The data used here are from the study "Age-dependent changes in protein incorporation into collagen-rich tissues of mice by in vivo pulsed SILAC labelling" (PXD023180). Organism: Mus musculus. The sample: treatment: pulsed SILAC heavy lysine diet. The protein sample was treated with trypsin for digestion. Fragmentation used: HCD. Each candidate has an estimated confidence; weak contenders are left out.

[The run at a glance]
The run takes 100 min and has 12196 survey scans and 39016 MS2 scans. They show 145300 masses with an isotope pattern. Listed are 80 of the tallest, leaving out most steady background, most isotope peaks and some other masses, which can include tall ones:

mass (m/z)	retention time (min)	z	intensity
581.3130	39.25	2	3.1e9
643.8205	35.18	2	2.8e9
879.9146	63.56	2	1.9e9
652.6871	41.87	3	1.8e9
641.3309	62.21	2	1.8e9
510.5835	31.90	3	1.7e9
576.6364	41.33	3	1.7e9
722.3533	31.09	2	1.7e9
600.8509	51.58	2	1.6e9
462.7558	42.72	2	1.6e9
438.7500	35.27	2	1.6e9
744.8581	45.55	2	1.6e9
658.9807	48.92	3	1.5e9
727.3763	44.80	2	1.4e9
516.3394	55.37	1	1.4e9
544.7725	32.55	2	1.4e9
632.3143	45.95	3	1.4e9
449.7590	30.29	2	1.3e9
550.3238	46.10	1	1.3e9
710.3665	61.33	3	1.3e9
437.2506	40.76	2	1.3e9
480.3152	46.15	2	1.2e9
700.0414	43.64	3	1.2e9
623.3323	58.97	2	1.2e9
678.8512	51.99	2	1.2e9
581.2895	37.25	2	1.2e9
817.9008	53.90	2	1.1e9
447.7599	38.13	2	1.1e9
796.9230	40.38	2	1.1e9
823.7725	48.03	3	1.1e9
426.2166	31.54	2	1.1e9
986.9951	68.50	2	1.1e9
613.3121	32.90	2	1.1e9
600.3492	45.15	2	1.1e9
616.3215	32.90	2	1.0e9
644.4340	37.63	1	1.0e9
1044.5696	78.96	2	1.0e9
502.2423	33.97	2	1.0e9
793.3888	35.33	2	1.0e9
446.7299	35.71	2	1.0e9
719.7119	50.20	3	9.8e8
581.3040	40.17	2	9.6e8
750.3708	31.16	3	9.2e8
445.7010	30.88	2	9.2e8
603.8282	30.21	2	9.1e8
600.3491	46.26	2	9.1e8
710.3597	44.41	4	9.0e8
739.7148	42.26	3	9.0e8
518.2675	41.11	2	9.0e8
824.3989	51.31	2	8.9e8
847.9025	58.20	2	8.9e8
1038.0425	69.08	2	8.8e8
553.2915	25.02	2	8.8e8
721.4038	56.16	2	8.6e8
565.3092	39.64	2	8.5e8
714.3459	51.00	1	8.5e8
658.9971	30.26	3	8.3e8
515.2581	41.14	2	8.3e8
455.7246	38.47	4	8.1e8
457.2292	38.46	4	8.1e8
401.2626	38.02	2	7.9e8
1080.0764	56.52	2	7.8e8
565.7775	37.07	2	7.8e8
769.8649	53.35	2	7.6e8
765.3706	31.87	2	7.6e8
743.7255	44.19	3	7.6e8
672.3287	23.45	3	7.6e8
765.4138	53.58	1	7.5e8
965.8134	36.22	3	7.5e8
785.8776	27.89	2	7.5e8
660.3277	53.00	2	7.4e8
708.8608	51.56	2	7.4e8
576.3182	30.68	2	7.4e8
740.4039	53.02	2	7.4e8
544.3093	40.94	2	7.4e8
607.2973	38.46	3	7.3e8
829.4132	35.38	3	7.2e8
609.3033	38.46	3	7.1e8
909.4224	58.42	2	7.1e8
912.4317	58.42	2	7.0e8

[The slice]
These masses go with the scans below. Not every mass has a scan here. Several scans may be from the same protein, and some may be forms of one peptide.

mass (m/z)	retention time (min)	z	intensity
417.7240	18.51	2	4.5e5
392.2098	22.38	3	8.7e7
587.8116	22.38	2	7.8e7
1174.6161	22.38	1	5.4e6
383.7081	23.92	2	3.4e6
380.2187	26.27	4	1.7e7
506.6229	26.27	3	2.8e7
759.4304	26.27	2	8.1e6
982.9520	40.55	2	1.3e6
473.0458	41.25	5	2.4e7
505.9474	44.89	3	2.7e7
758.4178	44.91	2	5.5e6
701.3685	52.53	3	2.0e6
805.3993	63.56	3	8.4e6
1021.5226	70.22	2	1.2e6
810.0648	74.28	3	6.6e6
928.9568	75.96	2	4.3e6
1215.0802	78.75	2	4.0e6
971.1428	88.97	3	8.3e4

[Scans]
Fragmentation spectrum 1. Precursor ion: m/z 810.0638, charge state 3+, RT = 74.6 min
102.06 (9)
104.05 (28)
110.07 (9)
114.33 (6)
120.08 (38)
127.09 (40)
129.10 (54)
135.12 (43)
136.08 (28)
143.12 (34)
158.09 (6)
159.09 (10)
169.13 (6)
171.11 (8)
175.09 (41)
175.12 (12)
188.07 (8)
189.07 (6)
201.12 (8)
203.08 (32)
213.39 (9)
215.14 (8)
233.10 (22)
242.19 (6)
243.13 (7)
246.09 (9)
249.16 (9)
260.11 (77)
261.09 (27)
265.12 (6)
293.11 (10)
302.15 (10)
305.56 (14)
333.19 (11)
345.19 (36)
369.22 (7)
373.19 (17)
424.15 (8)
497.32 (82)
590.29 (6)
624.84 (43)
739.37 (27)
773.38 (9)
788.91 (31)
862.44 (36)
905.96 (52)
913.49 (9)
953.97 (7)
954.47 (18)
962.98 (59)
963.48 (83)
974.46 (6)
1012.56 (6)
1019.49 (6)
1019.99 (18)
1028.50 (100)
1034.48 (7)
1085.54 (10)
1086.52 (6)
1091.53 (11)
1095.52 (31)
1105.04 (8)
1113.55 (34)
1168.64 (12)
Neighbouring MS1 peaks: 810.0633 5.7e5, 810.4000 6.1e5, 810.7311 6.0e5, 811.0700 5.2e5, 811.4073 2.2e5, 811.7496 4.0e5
Peak identities: 102.06 (imm(E)) | 104.05 (imm(M)) | 120.08 (imm(F)) | 143.12 (int(GI-CO)) | 158.09 (y1-NH3+) | 171.11 (int(GI)) | 175.09 (a2+) | 175.12 (y1+) | 189.07 (int(MG)) | 203.08 (b2+) | 246.09 (int(MN)) | 260.11 (b3+) | 302.15 (int(MGI)) | 333.19 (y3+) | 345.19 (a4+) | 373.19 (b4+) | 590.29 (y6+) | 624.84 (y11++) | 739.37 (y13++) | 788.91 (y14++) | 862.44 (y15++) | 905.96 (y16++) | 953.97 (y17-H2O++) | 954.47 (y17-NH3++) | 962.98 (y17++) | 963.48 (y17++ M+1) | 1019.49 (y18-H2O++) | 1019.99 (y18-NH3++) | 1028.50 (y18++) | 1105.04 (y20-NH3++) | 1113.55 (y20++)
First choice: AMGIMNSFVNDIFERIAGEASR [99%]
Protein: Histone H2B type 1-C/E/G (H2bc4, Q6ZWY9) (or a close relative)

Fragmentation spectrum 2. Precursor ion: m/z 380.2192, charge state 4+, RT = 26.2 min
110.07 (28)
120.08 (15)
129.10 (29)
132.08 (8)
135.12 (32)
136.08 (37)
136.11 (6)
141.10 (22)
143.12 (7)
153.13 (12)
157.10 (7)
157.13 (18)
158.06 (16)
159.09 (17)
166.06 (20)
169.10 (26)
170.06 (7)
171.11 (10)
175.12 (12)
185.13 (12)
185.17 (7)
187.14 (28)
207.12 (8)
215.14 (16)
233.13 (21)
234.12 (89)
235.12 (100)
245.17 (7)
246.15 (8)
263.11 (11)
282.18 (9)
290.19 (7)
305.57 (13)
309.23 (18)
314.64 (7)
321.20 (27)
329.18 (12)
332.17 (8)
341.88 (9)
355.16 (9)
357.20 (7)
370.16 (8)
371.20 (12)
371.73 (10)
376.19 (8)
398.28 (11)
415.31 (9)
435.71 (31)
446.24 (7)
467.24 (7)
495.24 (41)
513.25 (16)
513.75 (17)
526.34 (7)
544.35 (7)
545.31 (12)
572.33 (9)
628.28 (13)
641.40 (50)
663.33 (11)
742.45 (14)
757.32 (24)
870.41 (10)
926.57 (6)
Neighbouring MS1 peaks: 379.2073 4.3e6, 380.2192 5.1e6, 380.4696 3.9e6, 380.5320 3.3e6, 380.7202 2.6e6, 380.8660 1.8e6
Peak identities: 110.07 (imm(H)) | 135.12 (y1-H2O+) | 136.08 (imm(Y)) | 136.11 (y1-NH3+) | 153.13 (y1+) | 207.12 (a2+) | 235.12 (b2+) | 282.18 (int(PAL)) | 321.20 (y5++) | 332.17 (b3+) | 341.88 (y9+++) | 355.16 (int(PEQ)) | 371.73 (y6++) | 398.28 (y3-NH3+) | 415.31 (y3+) | 467.24 (a4+) | 495.24 (b4+) | 526.34 (y4-H2O+) | 544.35 (y4+) | 641.40 (y5+) | 663.33 (b6+) | 742.45 (y6+) | 926.57 (y8+)
First choice: PHPYPALTPEQK[+6.0201]K[+6.0201] [99%]
Protein: Fructose-bisphosphate aldolase A (Aldoa, P05064)

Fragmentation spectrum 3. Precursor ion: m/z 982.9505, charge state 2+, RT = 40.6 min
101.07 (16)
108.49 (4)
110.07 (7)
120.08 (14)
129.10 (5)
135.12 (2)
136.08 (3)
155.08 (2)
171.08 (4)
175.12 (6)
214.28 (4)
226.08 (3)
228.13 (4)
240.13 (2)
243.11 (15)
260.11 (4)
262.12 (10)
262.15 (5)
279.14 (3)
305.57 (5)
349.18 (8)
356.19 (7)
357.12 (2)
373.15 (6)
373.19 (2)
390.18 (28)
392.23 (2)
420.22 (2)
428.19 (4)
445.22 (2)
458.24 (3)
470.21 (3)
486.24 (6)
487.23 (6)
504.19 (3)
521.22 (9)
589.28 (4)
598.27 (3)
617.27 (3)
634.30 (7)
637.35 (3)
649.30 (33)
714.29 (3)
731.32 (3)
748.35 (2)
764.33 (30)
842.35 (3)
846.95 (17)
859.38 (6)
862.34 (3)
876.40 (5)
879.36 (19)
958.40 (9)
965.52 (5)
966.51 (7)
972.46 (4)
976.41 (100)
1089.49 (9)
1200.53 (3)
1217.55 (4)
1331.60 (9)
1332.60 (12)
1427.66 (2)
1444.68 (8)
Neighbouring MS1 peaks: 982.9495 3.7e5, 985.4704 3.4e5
Peak identities: none
First choice: no confident match

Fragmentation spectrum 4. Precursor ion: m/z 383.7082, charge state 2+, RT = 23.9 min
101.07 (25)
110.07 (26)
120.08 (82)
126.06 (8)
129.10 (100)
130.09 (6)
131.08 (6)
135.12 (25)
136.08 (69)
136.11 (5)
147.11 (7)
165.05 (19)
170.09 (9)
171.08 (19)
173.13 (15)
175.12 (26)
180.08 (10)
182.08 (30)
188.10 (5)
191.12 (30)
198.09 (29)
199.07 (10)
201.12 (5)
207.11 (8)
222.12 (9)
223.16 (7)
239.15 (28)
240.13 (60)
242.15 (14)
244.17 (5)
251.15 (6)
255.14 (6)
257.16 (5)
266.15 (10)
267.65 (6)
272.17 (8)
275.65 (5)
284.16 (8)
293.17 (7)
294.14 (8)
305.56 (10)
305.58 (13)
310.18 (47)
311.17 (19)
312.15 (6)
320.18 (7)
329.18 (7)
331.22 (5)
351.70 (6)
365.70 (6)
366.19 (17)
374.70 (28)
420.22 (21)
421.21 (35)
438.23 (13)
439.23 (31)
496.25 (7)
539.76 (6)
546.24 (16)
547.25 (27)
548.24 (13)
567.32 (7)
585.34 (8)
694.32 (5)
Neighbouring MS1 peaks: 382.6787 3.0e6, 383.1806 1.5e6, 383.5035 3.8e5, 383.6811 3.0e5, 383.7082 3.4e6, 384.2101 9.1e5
Peak identities: none
First choice: unidentified

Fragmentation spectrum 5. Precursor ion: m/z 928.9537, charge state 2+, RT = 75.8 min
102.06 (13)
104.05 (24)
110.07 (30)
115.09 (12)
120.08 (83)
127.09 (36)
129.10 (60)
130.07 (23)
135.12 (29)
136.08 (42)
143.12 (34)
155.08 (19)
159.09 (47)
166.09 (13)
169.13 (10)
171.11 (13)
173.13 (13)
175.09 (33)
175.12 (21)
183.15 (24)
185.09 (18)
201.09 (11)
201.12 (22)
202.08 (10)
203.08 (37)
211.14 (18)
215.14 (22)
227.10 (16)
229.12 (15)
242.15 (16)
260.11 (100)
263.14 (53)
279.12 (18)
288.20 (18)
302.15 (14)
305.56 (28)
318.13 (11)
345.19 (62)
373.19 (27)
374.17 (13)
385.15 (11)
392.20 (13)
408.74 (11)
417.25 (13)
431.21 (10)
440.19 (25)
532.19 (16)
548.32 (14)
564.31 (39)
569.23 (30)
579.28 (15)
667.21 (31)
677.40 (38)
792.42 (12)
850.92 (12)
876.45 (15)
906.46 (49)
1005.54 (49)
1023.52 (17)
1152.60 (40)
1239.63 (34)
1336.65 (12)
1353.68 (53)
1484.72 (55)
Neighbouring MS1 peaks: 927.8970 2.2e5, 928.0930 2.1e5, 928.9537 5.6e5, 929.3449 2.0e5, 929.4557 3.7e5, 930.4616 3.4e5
Compared with scan 1, this peptide measures about 571.28 Da lighter. Recurring here: that scan's b2+, b3+ and b4+.
Peak identities: 102.06 (imm(E)) | 104.05 (imm(M)) | 120.08 (imm(F)) | 143.12 (int(GI-CO)) | 171.11 (int(GI)) | 175.09 (a2+) | 201.12 (int(DI-CO)) | 202.08 (int(NS)) | 203.08 (b2+) | 229.12 (int(DI)) | 260.11 (b3+) | 288.20 (y2+) | 302.15 (int(MGI)) | 345.19 (a4+) | 373.19 (b4+) | 417.25 (y3+) | 564.31 (y4+) | 677.40 (y5+) | 792.42 (y6+) | 906.46 (y7+) | 1005.54 (y8+) | 1152.60 (y9+) | 1239.63 (y10+) | 1336.65 (y11-NH3+) | 1353.68 (y11+) | 1484.72 (y12+)
First choice: AMGIMNSFVNDIFERI [99%]
Protein: Histone H2B type 1-C/E/G (H2bc4, Q6ZWY9) (or a close relative)

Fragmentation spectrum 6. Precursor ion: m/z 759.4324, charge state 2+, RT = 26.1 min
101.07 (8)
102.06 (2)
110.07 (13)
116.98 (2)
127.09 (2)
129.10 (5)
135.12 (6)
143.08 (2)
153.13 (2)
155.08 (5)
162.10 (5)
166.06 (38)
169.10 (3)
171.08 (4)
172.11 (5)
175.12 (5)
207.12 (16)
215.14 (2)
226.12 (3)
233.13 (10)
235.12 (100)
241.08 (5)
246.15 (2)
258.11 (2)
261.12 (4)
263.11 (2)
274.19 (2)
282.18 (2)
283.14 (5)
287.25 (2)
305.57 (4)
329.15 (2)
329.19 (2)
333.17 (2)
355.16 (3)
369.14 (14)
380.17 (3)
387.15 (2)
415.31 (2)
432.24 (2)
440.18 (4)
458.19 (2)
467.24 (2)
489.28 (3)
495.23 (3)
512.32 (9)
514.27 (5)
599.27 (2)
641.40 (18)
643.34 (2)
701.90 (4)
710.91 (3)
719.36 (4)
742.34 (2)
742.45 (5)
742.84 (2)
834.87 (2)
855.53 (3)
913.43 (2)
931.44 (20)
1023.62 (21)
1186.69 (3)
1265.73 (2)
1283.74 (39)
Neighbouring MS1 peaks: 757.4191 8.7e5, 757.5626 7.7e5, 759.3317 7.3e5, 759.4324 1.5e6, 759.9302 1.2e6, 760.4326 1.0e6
Same neutral mass as scan 2, in a different charge state and at about the same time. The peaks in common include that scan's b2+, b4+, y1+, y3+, y5+ and y6+.
Peak identities: 101.07 (imm(Q)) | 102.06 (imm(E)) | 110.07 (imm(H)) | 135.12 (y1-H2O+) | 153.13 (y1+) | 169.10 (int(PA)) | 207.12 (a2+) | 215.14 (int(LT)) | 233.13 (int(PY-CO)) | 235.12 (b2+) | 258.11 (int(EQ)) | 261.12 (int(PY)) | 282.18 (int(PAL)) | 287.25 (y2+) | 355.16 (int(PEQ)) | 415.31 (y3+) | 467.24 (a4+) | 489.28 (int(PEQK[+6.0201])) | 495.23 (b4+) | 512.32 (y9++) | 641.40 (y5+) | 643.34 (int(PYPALT)) | 701.90 (y12-H2O++) | 710.91 (y12++) | 742.45 (y6+) | 855.53 (y7+) | 1023.62 (y9+) | 1186.69 (y10+) | 1265.73 (y11-H2O+) | 1283.74 (y11+)
First choice: PHPYPALTPEQK[+6.0201]K[+6.0201] [99%]
Protein: Fructose-bisphosphate aldolase A (Aldoa, P05064)

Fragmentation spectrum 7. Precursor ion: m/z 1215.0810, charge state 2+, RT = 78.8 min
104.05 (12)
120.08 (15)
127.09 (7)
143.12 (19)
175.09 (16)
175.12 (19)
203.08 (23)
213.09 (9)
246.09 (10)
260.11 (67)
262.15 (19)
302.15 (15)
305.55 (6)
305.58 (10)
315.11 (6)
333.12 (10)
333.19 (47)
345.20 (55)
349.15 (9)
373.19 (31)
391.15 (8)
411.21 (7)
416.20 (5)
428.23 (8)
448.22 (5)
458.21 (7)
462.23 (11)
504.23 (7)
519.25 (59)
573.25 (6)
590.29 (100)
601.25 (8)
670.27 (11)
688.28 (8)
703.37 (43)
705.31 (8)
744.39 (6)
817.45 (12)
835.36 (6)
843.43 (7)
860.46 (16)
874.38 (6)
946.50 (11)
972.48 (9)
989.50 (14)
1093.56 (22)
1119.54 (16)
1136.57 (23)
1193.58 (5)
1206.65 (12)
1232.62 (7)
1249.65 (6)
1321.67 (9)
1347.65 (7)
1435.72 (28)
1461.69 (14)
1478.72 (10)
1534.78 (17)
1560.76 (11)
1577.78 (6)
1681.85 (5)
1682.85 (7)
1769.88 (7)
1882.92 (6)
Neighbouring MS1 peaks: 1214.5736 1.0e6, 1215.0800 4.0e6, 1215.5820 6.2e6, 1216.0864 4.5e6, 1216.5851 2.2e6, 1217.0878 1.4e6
Against scan 1, this peptide measures about 0.98 Da heavier. The peaks in common include scan 1's b2+, b3+, b4+, y1+, y3+ and y6+.
Peak identities: 104.05 (imm(M)) | 120.08 (imm(F)) | 175.09 (a2+) | 175.12 (y1+) | 203.08 (b2+) | 246.09 (int(MN)) | 260.11 (b3+) | 262.15 (y2+) | 302.15 (int(MGI)) | 315.11 (int(MNS-H2O)) | 333.12 (int(MNS)) | 333.19 (y3+) | 345.20 (a4+) | 349.15 (int(NSF)) | 373.19 (b4+) | 416.20 (int(GIMN)) | 448.22 (int(NSFV)) | 462.23 (y4+) | 504.23 (b5+) | 519.25 (y5+) | 590.29 (y6+) | 601.25 (b6-NH3+) | 688.28 (b7-NH3+) | 703.37 (y7+) | 705.31 (b7+) | 835.36 (b8-NH3+) | 843.43 (y8-NH3+) | 860.46 (y8+) | 972.48 (y9-NH3+) | 989.50 (y9+) | 1119.54 (y10-NH3+) | 1136.57 (y10+) | 1232.62 (y11-NH3+) | 1249.65 (y11+) | 1347.65 (y12-NH3+) | 1461.69 (y13-NH3+) | 1478.72 (y13+) | 1560.76 (y14-NH3+) | 1577.78 (y14+)
First choice: AMGIMNSFVNDIFER[+0.9840]IAGEASR [90%]
Protein: Histone H2B type 1-C/E/G (H2bc4, Q6ZWY9) (or a close relative)

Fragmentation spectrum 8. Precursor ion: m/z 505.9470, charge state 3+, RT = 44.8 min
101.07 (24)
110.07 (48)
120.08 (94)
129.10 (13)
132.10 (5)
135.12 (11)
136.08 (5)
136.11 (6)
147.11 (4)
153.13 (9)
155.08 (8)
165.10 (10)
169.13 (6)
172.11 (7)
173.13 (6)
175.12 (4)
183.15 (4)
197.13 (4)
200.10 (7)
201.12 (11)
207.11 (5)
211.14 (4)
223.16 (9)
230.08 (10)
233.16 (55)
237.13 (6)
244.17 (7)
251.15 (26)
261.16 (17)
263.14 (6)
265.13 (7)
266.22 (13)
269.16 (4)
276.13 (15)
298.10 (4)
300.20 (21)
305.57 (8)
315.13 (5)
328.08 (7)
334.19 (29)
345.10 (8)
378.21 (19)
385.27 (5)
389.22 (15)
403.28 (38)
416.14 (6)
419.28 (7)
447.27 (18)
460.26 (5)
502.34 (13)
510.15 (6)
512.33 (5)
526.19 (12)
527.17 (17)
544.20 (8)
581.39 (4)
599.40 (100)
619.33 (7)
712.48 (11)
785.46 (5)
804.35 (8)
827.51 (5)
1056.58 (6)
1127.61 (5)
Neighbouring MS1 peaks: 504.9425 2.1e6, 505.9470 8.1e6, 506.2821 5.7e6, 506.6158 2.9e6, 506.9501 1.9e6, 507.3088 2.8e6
Peak identities: 101.07 (imm(Q)) | 110.07 (imm(H)) | 120.08 (imm(F)) | 135.12 (y1-H2O+) | 136.11 (y1-NH3+) | 153.13 (y1+) | 169.13 (int(PV-CO)) | 172.11 (int(QA-CO)) | 183.15 (int(LP-CO)) | 197.13 (int(PV)) | 200.10 (int(QA)) | 211.14 (int(LP)) | 223.16 (int(HL-CO)) | 230.08 (int(DN)) | 233.16 (a2+) | 237.13 (int(VH)) | 251.15 (int(HL)) | 261.16 (b2+) | 266.22 (y2+) | 276.13 (int(FQ)) | 300.20 (y5++) | 315.13 (int(QAD)) | 334.19 (int(PVH)) | 345.10 (int(DND)) | 385.27 (y3-H2O+) | 389.22 (b3+) | 403.28 (y3+) | 416.14 (int(ADND)) | 447.27 (int(LPVH)) | 460.26 (b4+) | 502.34 (y4+) | 599.40 (y5+) | 619.33 (y11-H2O++) | 712.48 (y6+) | 804.35 (b7+) | 827.51 (y7+) | 1056.58 (y9+) | 1127.61 (y10+)
First choice: LFQADNDLPVHLK[+6.0201] [99%]
Protein: Cytochrome c oxidase subunit 7A1, mitochondrial (Cox7a1, P56392)

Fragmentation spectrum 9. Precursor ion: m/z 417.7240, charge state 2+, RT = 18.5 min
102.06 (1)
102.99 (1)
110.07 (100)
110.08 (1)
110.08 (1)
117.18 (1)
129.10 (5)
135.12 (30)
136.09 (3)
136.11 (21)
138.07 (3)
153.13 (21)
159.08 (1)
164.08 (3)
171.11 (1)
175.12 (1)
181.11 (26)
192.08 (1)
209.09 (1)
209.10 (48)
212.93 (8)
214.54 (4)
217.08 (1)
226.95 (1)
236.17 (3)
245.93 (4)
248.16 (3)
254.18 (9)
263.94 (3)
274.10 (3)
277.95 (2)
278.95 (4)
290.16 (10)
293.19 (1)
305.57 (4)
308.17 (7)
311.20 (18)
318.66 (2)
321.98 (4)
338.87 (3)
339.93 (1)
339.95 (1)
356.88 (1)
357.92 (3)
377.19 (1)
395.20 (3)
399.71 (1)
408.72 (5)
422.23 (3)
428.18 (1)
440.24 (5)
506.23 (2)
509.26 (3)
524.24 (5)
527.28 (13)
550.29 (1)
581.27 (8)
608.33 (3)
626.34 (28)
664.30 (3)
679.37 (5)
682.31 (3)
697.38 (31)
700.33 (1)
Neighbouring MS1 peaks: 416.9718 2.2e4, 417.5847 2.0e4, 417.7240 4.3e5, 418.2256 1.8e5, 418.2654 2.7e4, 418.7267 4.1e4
Peak identities: 102.06 (imm(E)) | 110.07 (imm(H)) | 135.12 (y1-H2O+) | 136.11 (y1-NH3+) | 153.13 (y1+) | 159.08 (int(GT)) | 171.11 (int(AV)) | 181.11 (a2+) | 209.10 (b2+) | 217.08 (int(SE)) | 236.17 (y2-H2O+) | 254.18 (y2+) | 274.10 (int(SEG)) | 290.16 (b3-H2O+) | 293.19 (y3-H2O+) | 308.17 (b3+) | 311.20 (y3+) | 377.19 (b4-H2O+) | 395.20 (b4+) | 408.72 (parent-H2O++) | 422.23 (y4-H2O+) | 440.24 (y4+) | 506.23 (b5-H2O+) | 509.26 (y5-H2O+) | 524.24 (b5+) | 527.28 (y5+) | 581.27 (b6+) | 608.33 (y6-H2O+) | 626.34 (y6+) | 664.30 (b7-H2O+) | 679.37 (y7-H2O+) | 682.31 (b7+) | 697.38 (y7+)
First choice: HAVSEGTK[+6.0201] [99%]
Protein: Histone H2B type 1-C/E/G (H2bc4, Q6ZWY9) (or a close relative)

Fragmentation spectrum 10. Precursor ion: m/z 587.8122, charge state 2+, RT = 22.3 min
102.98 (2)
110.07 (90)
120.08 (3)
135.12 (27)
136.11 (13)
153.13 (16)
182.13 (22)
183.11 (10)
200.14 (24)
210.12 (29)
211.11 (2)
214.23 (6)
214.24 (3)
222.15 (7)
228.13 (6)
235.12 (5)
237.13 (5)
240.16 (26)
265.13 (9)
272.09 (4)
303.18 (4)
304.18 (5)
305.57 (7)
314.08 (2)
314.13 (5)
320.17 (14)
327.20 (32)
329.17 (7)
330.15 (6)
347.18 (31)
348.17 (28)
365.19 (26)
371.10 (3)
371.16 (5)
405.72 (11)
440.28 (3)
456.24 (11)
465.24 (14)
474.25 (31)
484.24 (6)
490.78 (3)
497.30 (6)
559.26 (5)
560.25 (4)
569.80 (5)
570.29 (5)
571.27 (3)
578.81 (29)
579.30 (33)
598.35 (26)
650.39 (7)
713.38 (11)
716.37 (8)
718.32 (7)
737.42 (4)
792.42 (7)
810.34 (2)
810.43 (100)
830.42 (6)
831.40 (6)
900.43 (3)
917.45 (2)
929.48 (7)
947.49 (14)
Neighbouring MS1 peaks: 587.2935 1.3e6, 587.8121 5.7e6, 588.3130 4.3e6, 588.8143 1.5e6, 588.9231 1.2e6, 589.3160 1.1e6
Peak identities: 110.07 (imm(H)) | 135.12 (y1-H2O+) | 136.11 (y1-NH3+) | 153.13 (y1+) | 200.14 (a2+) | 210.12 (b2-H2O+) | 211.11 (b2-NH3+) | 222.15 (y2-H2O+) | 228.13 (b2+) | 235.12 (int(HP)) | 237.13 (int(VH)) | 240.16 (y2+) | 314.13 (int(PDT)) | 327.20 (y3+) | 347.18 (b3-H2O+) | 348.17 (b3-NH3+) | 365.19 (b3+) | 371.16 (int(PDTG)) | 405.72 (y8++) | 440.28 (y4+) | 465.24 (y9-H2O++) | 474.25 (y9++) | 484.24 (int(PDTGI)) | 497.30 (y5+) | 559.26 (b5-H2O+) | 560.25 (b5-NH3+) | 571.27 (int(PDTGIS)) | 578.81 (parent-H2O++) | 579.30 (parent-NH3++) | 598.35 (y6+) | 713.38 (y7+) | 718.32 (b7-NH3+) | 792.42 (y8-H2O+) | 810.43 (y8+) | 830.42 (b8-H2O+) | 831.40 (b8-NH3+) | 917.45 (b9-H2O+) | 929.48 (y9-H2O+) | 947.49 (y9+)
First choice: QVHPDTGISSK[+6.0201] [99%]
Protein: Histone H2B type 1-C/E/G (H2bc4, Q6ZWY9) (or a close relative)

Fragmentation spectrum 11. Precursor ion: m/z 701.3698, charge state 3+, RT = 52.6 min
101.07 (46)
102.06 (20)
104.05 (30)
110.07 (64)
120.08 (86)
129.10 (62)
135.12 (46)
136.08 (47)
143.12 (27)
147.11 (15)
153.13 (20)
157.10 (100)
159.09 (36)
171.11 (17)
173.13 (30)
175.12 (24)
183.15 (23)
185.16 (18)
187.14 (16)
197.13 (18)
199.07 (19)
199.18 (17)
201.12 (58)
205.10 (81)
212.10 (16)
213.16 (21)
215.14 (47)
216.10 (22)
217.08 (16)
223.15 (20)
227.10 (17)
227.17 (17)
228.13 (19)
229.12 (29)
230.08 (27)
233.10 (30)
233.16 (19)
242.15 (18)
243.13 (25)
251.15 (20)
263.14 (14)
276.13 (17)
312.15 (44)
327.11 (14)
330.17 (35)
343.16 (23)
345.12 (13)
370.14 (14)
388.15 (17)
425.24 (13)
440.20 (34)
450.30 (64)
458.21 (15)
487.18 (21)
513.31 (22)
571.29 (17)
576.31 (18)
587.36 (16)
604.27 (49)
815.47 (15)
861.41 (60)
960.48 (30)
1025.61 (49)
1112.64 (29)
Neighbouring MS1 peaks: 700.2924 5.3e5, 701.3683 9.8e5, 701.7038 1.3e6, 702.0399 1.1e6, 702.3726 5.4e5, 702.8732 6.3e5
Peak identities: 101.07 (imm(Q)) | 104.05 (imm(M)) | 110.07 (imm(H)) | 135.12 (y1-H2O+) | 153.13 (y1+) | 205.10 (a2+) | 233.10 (b2+) | 343.16 (int(NDL)) | 450.30 (y4+) | 513.31 (y9++) | 576.31 (int(PLDLH)) | 587.36 (y5+) | 815.47 (y7+) | 1025.61 (y9+) | 1112.64 (y10+)
First choice: TMNDLSSQLSPLDLHPSLK[+6.0201] [90%]
Protein: Utrophin (Utrn, E9Q6R7)

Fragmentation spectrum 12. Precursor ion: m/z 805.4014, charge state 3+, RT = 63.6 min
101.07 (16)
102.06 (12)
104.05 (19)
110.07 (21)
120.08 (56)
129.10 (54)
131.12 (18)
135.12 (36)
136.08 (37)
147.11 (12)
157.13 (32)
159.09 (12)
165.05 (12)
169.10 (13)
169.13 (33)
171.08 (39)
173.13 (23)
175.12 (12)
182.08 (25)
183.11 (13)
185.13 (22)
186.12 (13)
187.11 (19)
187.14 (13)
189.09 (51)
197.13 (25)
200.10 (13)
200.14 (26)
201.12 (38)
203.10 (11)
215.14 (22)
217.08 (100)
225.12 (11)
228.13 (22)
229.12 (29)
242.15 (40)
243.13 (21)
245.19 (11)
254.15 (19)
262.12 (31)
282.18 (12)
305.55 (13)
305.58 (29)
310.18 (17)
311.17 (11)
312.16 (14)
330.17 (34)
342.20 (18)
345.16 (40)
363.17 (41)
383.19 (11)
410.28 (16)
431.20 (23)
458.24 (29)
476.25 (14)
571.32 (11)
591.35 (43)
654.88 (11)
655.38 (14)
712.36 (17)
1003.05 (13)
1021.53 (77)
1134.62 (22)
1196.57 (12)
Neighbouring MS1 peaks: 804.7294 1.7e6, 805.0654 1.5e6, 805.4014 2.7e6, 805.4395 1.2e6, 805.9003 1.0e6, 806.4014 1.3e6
Peak identities: none
First choice: unknown

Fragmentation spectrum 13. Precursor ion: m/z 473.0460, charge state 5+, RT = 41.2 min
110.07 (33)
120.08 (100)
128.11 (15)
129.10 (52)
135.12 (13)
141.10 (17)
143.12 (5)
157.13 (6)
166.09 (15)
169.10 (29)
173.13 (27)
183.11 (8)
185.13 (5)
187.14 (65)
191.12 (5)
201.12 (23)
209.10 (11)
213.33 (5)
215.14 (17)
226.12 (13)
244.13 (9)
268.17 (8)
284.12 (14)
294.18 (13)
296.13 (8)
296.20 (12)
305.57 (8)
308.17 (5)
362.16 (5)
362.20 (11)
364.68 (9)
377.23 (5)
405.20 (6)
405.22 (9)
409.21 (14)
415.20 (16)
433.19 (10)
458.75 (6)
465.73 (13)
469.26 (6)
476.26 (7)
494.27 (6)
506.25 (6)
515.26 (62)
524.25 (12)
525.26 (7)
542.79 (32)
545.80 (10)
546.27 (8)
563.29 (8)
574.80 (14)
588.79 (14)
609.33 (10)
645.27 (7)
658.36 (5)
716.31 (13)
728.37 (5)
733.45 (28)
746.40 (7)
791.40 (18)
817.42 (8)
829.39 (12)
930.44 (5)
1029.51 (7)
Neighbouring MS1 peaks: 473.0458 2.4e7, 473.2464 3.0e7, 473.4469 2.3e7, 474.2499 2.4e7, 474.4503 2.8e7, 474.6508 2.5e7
Peak identities: none
First choice: not identified

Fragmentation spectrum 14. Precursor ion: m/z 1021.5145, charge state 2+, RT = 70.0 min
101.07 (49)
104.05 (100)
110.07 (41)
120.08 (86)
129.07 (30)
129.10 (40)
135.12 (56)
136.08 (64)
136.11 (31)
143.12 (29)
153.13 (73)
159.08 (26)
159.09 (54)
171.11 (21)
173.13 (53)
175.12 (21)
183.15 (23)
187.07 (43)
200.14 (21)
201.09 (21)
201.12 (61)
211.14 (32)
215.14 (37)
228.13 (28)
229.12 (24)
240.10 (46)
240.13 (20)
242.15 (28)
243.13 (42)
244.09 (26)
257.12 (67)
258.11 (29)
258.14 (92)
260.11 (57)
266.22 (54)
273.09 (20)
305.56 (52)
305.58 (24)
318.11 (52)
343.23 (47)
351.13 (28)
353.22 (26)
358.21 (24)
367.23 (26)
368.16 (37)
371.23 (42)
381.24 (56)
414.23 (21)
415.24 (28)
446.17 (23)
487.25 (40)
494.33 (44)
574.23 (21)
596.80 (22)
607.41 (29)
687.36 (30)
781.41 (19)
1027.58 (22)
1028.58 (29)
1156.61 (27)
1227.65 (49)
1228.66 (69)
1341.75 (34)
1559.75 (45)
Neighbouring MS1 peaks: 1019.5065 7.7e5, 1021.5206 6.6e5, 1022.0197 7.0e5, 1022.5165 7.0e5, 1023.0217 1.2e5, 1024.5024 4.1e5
Peak identities: 101.07 (imm(Q)) | 104.05 (imm(M)) | 135.12 (y1-H2O+) | 136.08 (imm(Y)) | 136.11 (y1-NH3+) | 153.13 (y1+) | 159.08 (a2+) | 187.07 (b2+) | 266.22 (y2+) | 318.11 (b3+) | 381.24 (y3+) | 446.17 (b4+) | 494.33 (y4+) | 574.23 (b5+) | 607.41 (y5+) | 1027.58 (y8+) | 1156.61 (y9+) | 1227.65 (y10+) | 1228.66 (y10+ M+1)
First choice: DAMQQQLAEYQELLDIK[+6.0201] [99%]
Protein: Lamin-B2 (Lmnb2, P21619)

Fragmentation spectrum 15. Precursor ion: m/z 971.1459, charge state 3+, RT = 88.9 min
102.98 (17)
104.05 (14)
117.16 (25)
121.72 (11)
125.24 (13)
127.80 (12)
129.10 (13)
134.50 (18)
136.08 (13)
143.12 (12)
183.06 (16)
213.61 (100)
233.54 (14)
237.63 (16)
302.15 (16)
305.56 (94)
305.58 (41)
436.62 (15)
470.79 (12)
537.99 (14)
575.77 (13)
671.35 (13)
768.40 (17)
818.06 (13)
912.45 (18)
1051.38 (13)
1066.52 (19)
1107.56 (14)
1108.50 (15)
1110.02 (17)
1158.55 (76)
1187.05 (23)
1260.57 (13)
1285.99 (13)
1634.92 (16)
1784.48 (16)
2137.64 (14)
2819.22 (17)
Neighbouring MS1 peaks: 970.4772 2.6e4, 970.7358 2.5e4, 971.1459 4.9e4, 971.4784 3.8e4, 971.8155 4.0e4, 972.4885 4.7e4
Peak identities: none
First choice: not identified

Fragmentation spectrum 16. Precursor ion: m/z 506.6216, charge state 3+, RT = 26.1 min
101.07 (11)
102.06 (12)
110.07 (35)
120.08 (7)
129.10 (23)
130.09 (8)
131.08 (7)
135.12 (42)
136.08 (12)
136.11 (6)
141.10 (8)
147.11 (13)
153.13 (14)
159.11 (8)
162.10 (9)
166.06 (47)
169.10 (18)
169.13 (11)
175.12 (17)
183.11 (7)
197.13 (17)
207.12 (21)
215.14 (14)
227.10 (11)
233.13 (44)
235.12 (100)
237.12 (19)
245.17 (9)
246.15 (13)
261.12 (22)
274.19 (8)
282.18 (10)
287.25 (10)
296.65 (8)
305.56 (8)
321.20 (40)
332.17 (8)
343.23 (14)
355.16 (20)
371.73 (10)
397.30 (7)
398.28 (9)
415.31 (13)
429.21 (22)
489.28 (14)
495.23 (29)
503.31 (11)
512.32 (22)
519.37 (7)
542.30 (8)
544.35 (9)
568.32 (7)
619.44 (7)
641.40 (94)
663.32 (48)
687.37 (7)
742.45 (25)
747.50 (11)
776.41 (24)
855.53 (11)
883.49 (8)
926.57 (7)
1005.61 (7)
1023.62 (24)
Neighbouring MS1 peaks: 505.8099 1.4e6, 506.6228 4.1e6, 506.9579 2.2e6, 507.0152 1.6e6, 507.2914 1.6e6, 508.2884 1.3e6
Same neutral mass as scan 2, at another charge and at about the same time. The peaks in common include that scan's y1+, y3+, y4+, y5+, y5++, y6+, y6++ and y8+.
Peak identities: 101.07 (imm(Q)) | 102.06 (imm(E)) | 110.07 (imm(H)) | 135.12 (y1-H2O+) | 136.08 (imm(Y)) | 136.11 (y1-NH3+) | 141.10 (int(PA-CO)) | 153.13 (y1+) | 169.10 (int(PA)) | 197.13 (int(LT-H2O)) | 207.12 (a2+) | 215.14 (int(LT)) | 227.10 (int(PE)) | 233.13 (int(PY-CO)) | 235.12 (b2+) | 261.12 (int(PY)) | 282.18 (int(PAL)) | 287.25 (y2+) | 296.65 (b5++) | 321.20 (y5++) | 355.16 (int(PEQ)) | 371.73 (y6++) | 397.30 (y3-H2O+) | 398.28 (y3-NH3+) | 415.31 (y3+) | 429.21 (int(PYPA)) | 489.28 (int(PEQK[+6.0201])) | 495.23 (b4+) | 503.31 (y9-H2O++) | 512.32 (y9++) | 542.30 (int(PYPAL)) | 544.35 (y4+) | 641.40 (y5+) | 663.32 (b6+) | 742.45 (y6+) | 776.41 (b7+) | 855.53 (y7+) | 926.57 (y8+) | 1005.61 (y9-H2O+) | 1023.62 (y9+)
First choice: PHPYPALTPEQK[+6.0201]K[+6.0201] [99%]
Protein: Fructose-bisphosphate aldolase A (Aldoa, P05064)

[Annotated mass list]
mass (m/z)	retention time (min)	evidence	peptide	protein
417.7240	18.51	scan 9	HAVSEGTK[+6.0201]	H2bc4 (or a close relative)
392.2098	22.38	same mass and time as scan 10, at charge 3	QVHPDTGISSK[+6.0201]	H2bc4 (or a close relative)
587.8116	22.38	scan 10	QVHPDTGISSK[+6.0201]	H2bc4 (or a close relative)
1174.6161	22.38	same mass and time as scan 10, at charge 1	QVHPDTGISSK[+6.0201]	H2bc4 (or a close relative)
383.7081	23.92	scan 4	unknown	-
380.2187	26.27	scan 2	PHPYPALTPEQK[+6.0201]K[+6.0201]	Aldoa
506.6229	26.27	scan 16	PHPYPALTPEQK[+6.0201]K[+6.0201]	Aldoa
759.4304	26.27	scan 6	PHPYPALTPEQK[+6.0201]K[+6.0201]	Aldoa
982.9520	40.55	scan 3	unknown	-
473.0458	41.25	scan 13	unknown	-
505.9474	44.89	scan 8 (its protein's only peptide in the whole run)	LFQADNDLPVHLK[+6.0201]	Cox7a1 (rests on one peptide)
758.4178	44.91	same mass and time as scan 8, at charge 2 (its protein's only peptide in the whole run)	LFQADNDLPVHLK[+6.0201]	Cox7a1 (rests on one peptide)
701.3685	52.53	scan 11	TMNDLSSQLSPLDLHPSLK[+6.0201]	Utrn
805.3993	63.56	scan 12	unknown	-
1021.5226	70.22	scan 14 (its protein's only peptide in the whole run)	DAMQQQLAEYQELLDIK[+6.0201]	Lmnb2 (rests on one peptide)
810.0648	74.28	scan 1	AMGIMNSFVNDIFERIAGEASR	H2bc4 (or a close relative)
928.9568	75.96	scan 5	AMGIMNSFVNDIFERI	H2bc4 (or a close relative)
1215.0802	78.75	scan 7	AMGIMNSFVNDIFER[+0.9840]IAGEASR	H2bc4 (or a close relative)
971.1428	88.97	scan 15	unknown	-

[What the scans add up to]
- Scans 1, 5, 7, 9 and 10: 4 peptides of Histone H2B type 1-C/E/G (H2bc4, Q6ZWY9). These scans cover residues 48-80 and 110-117 of its 126 residues. Each could also come from a close relative.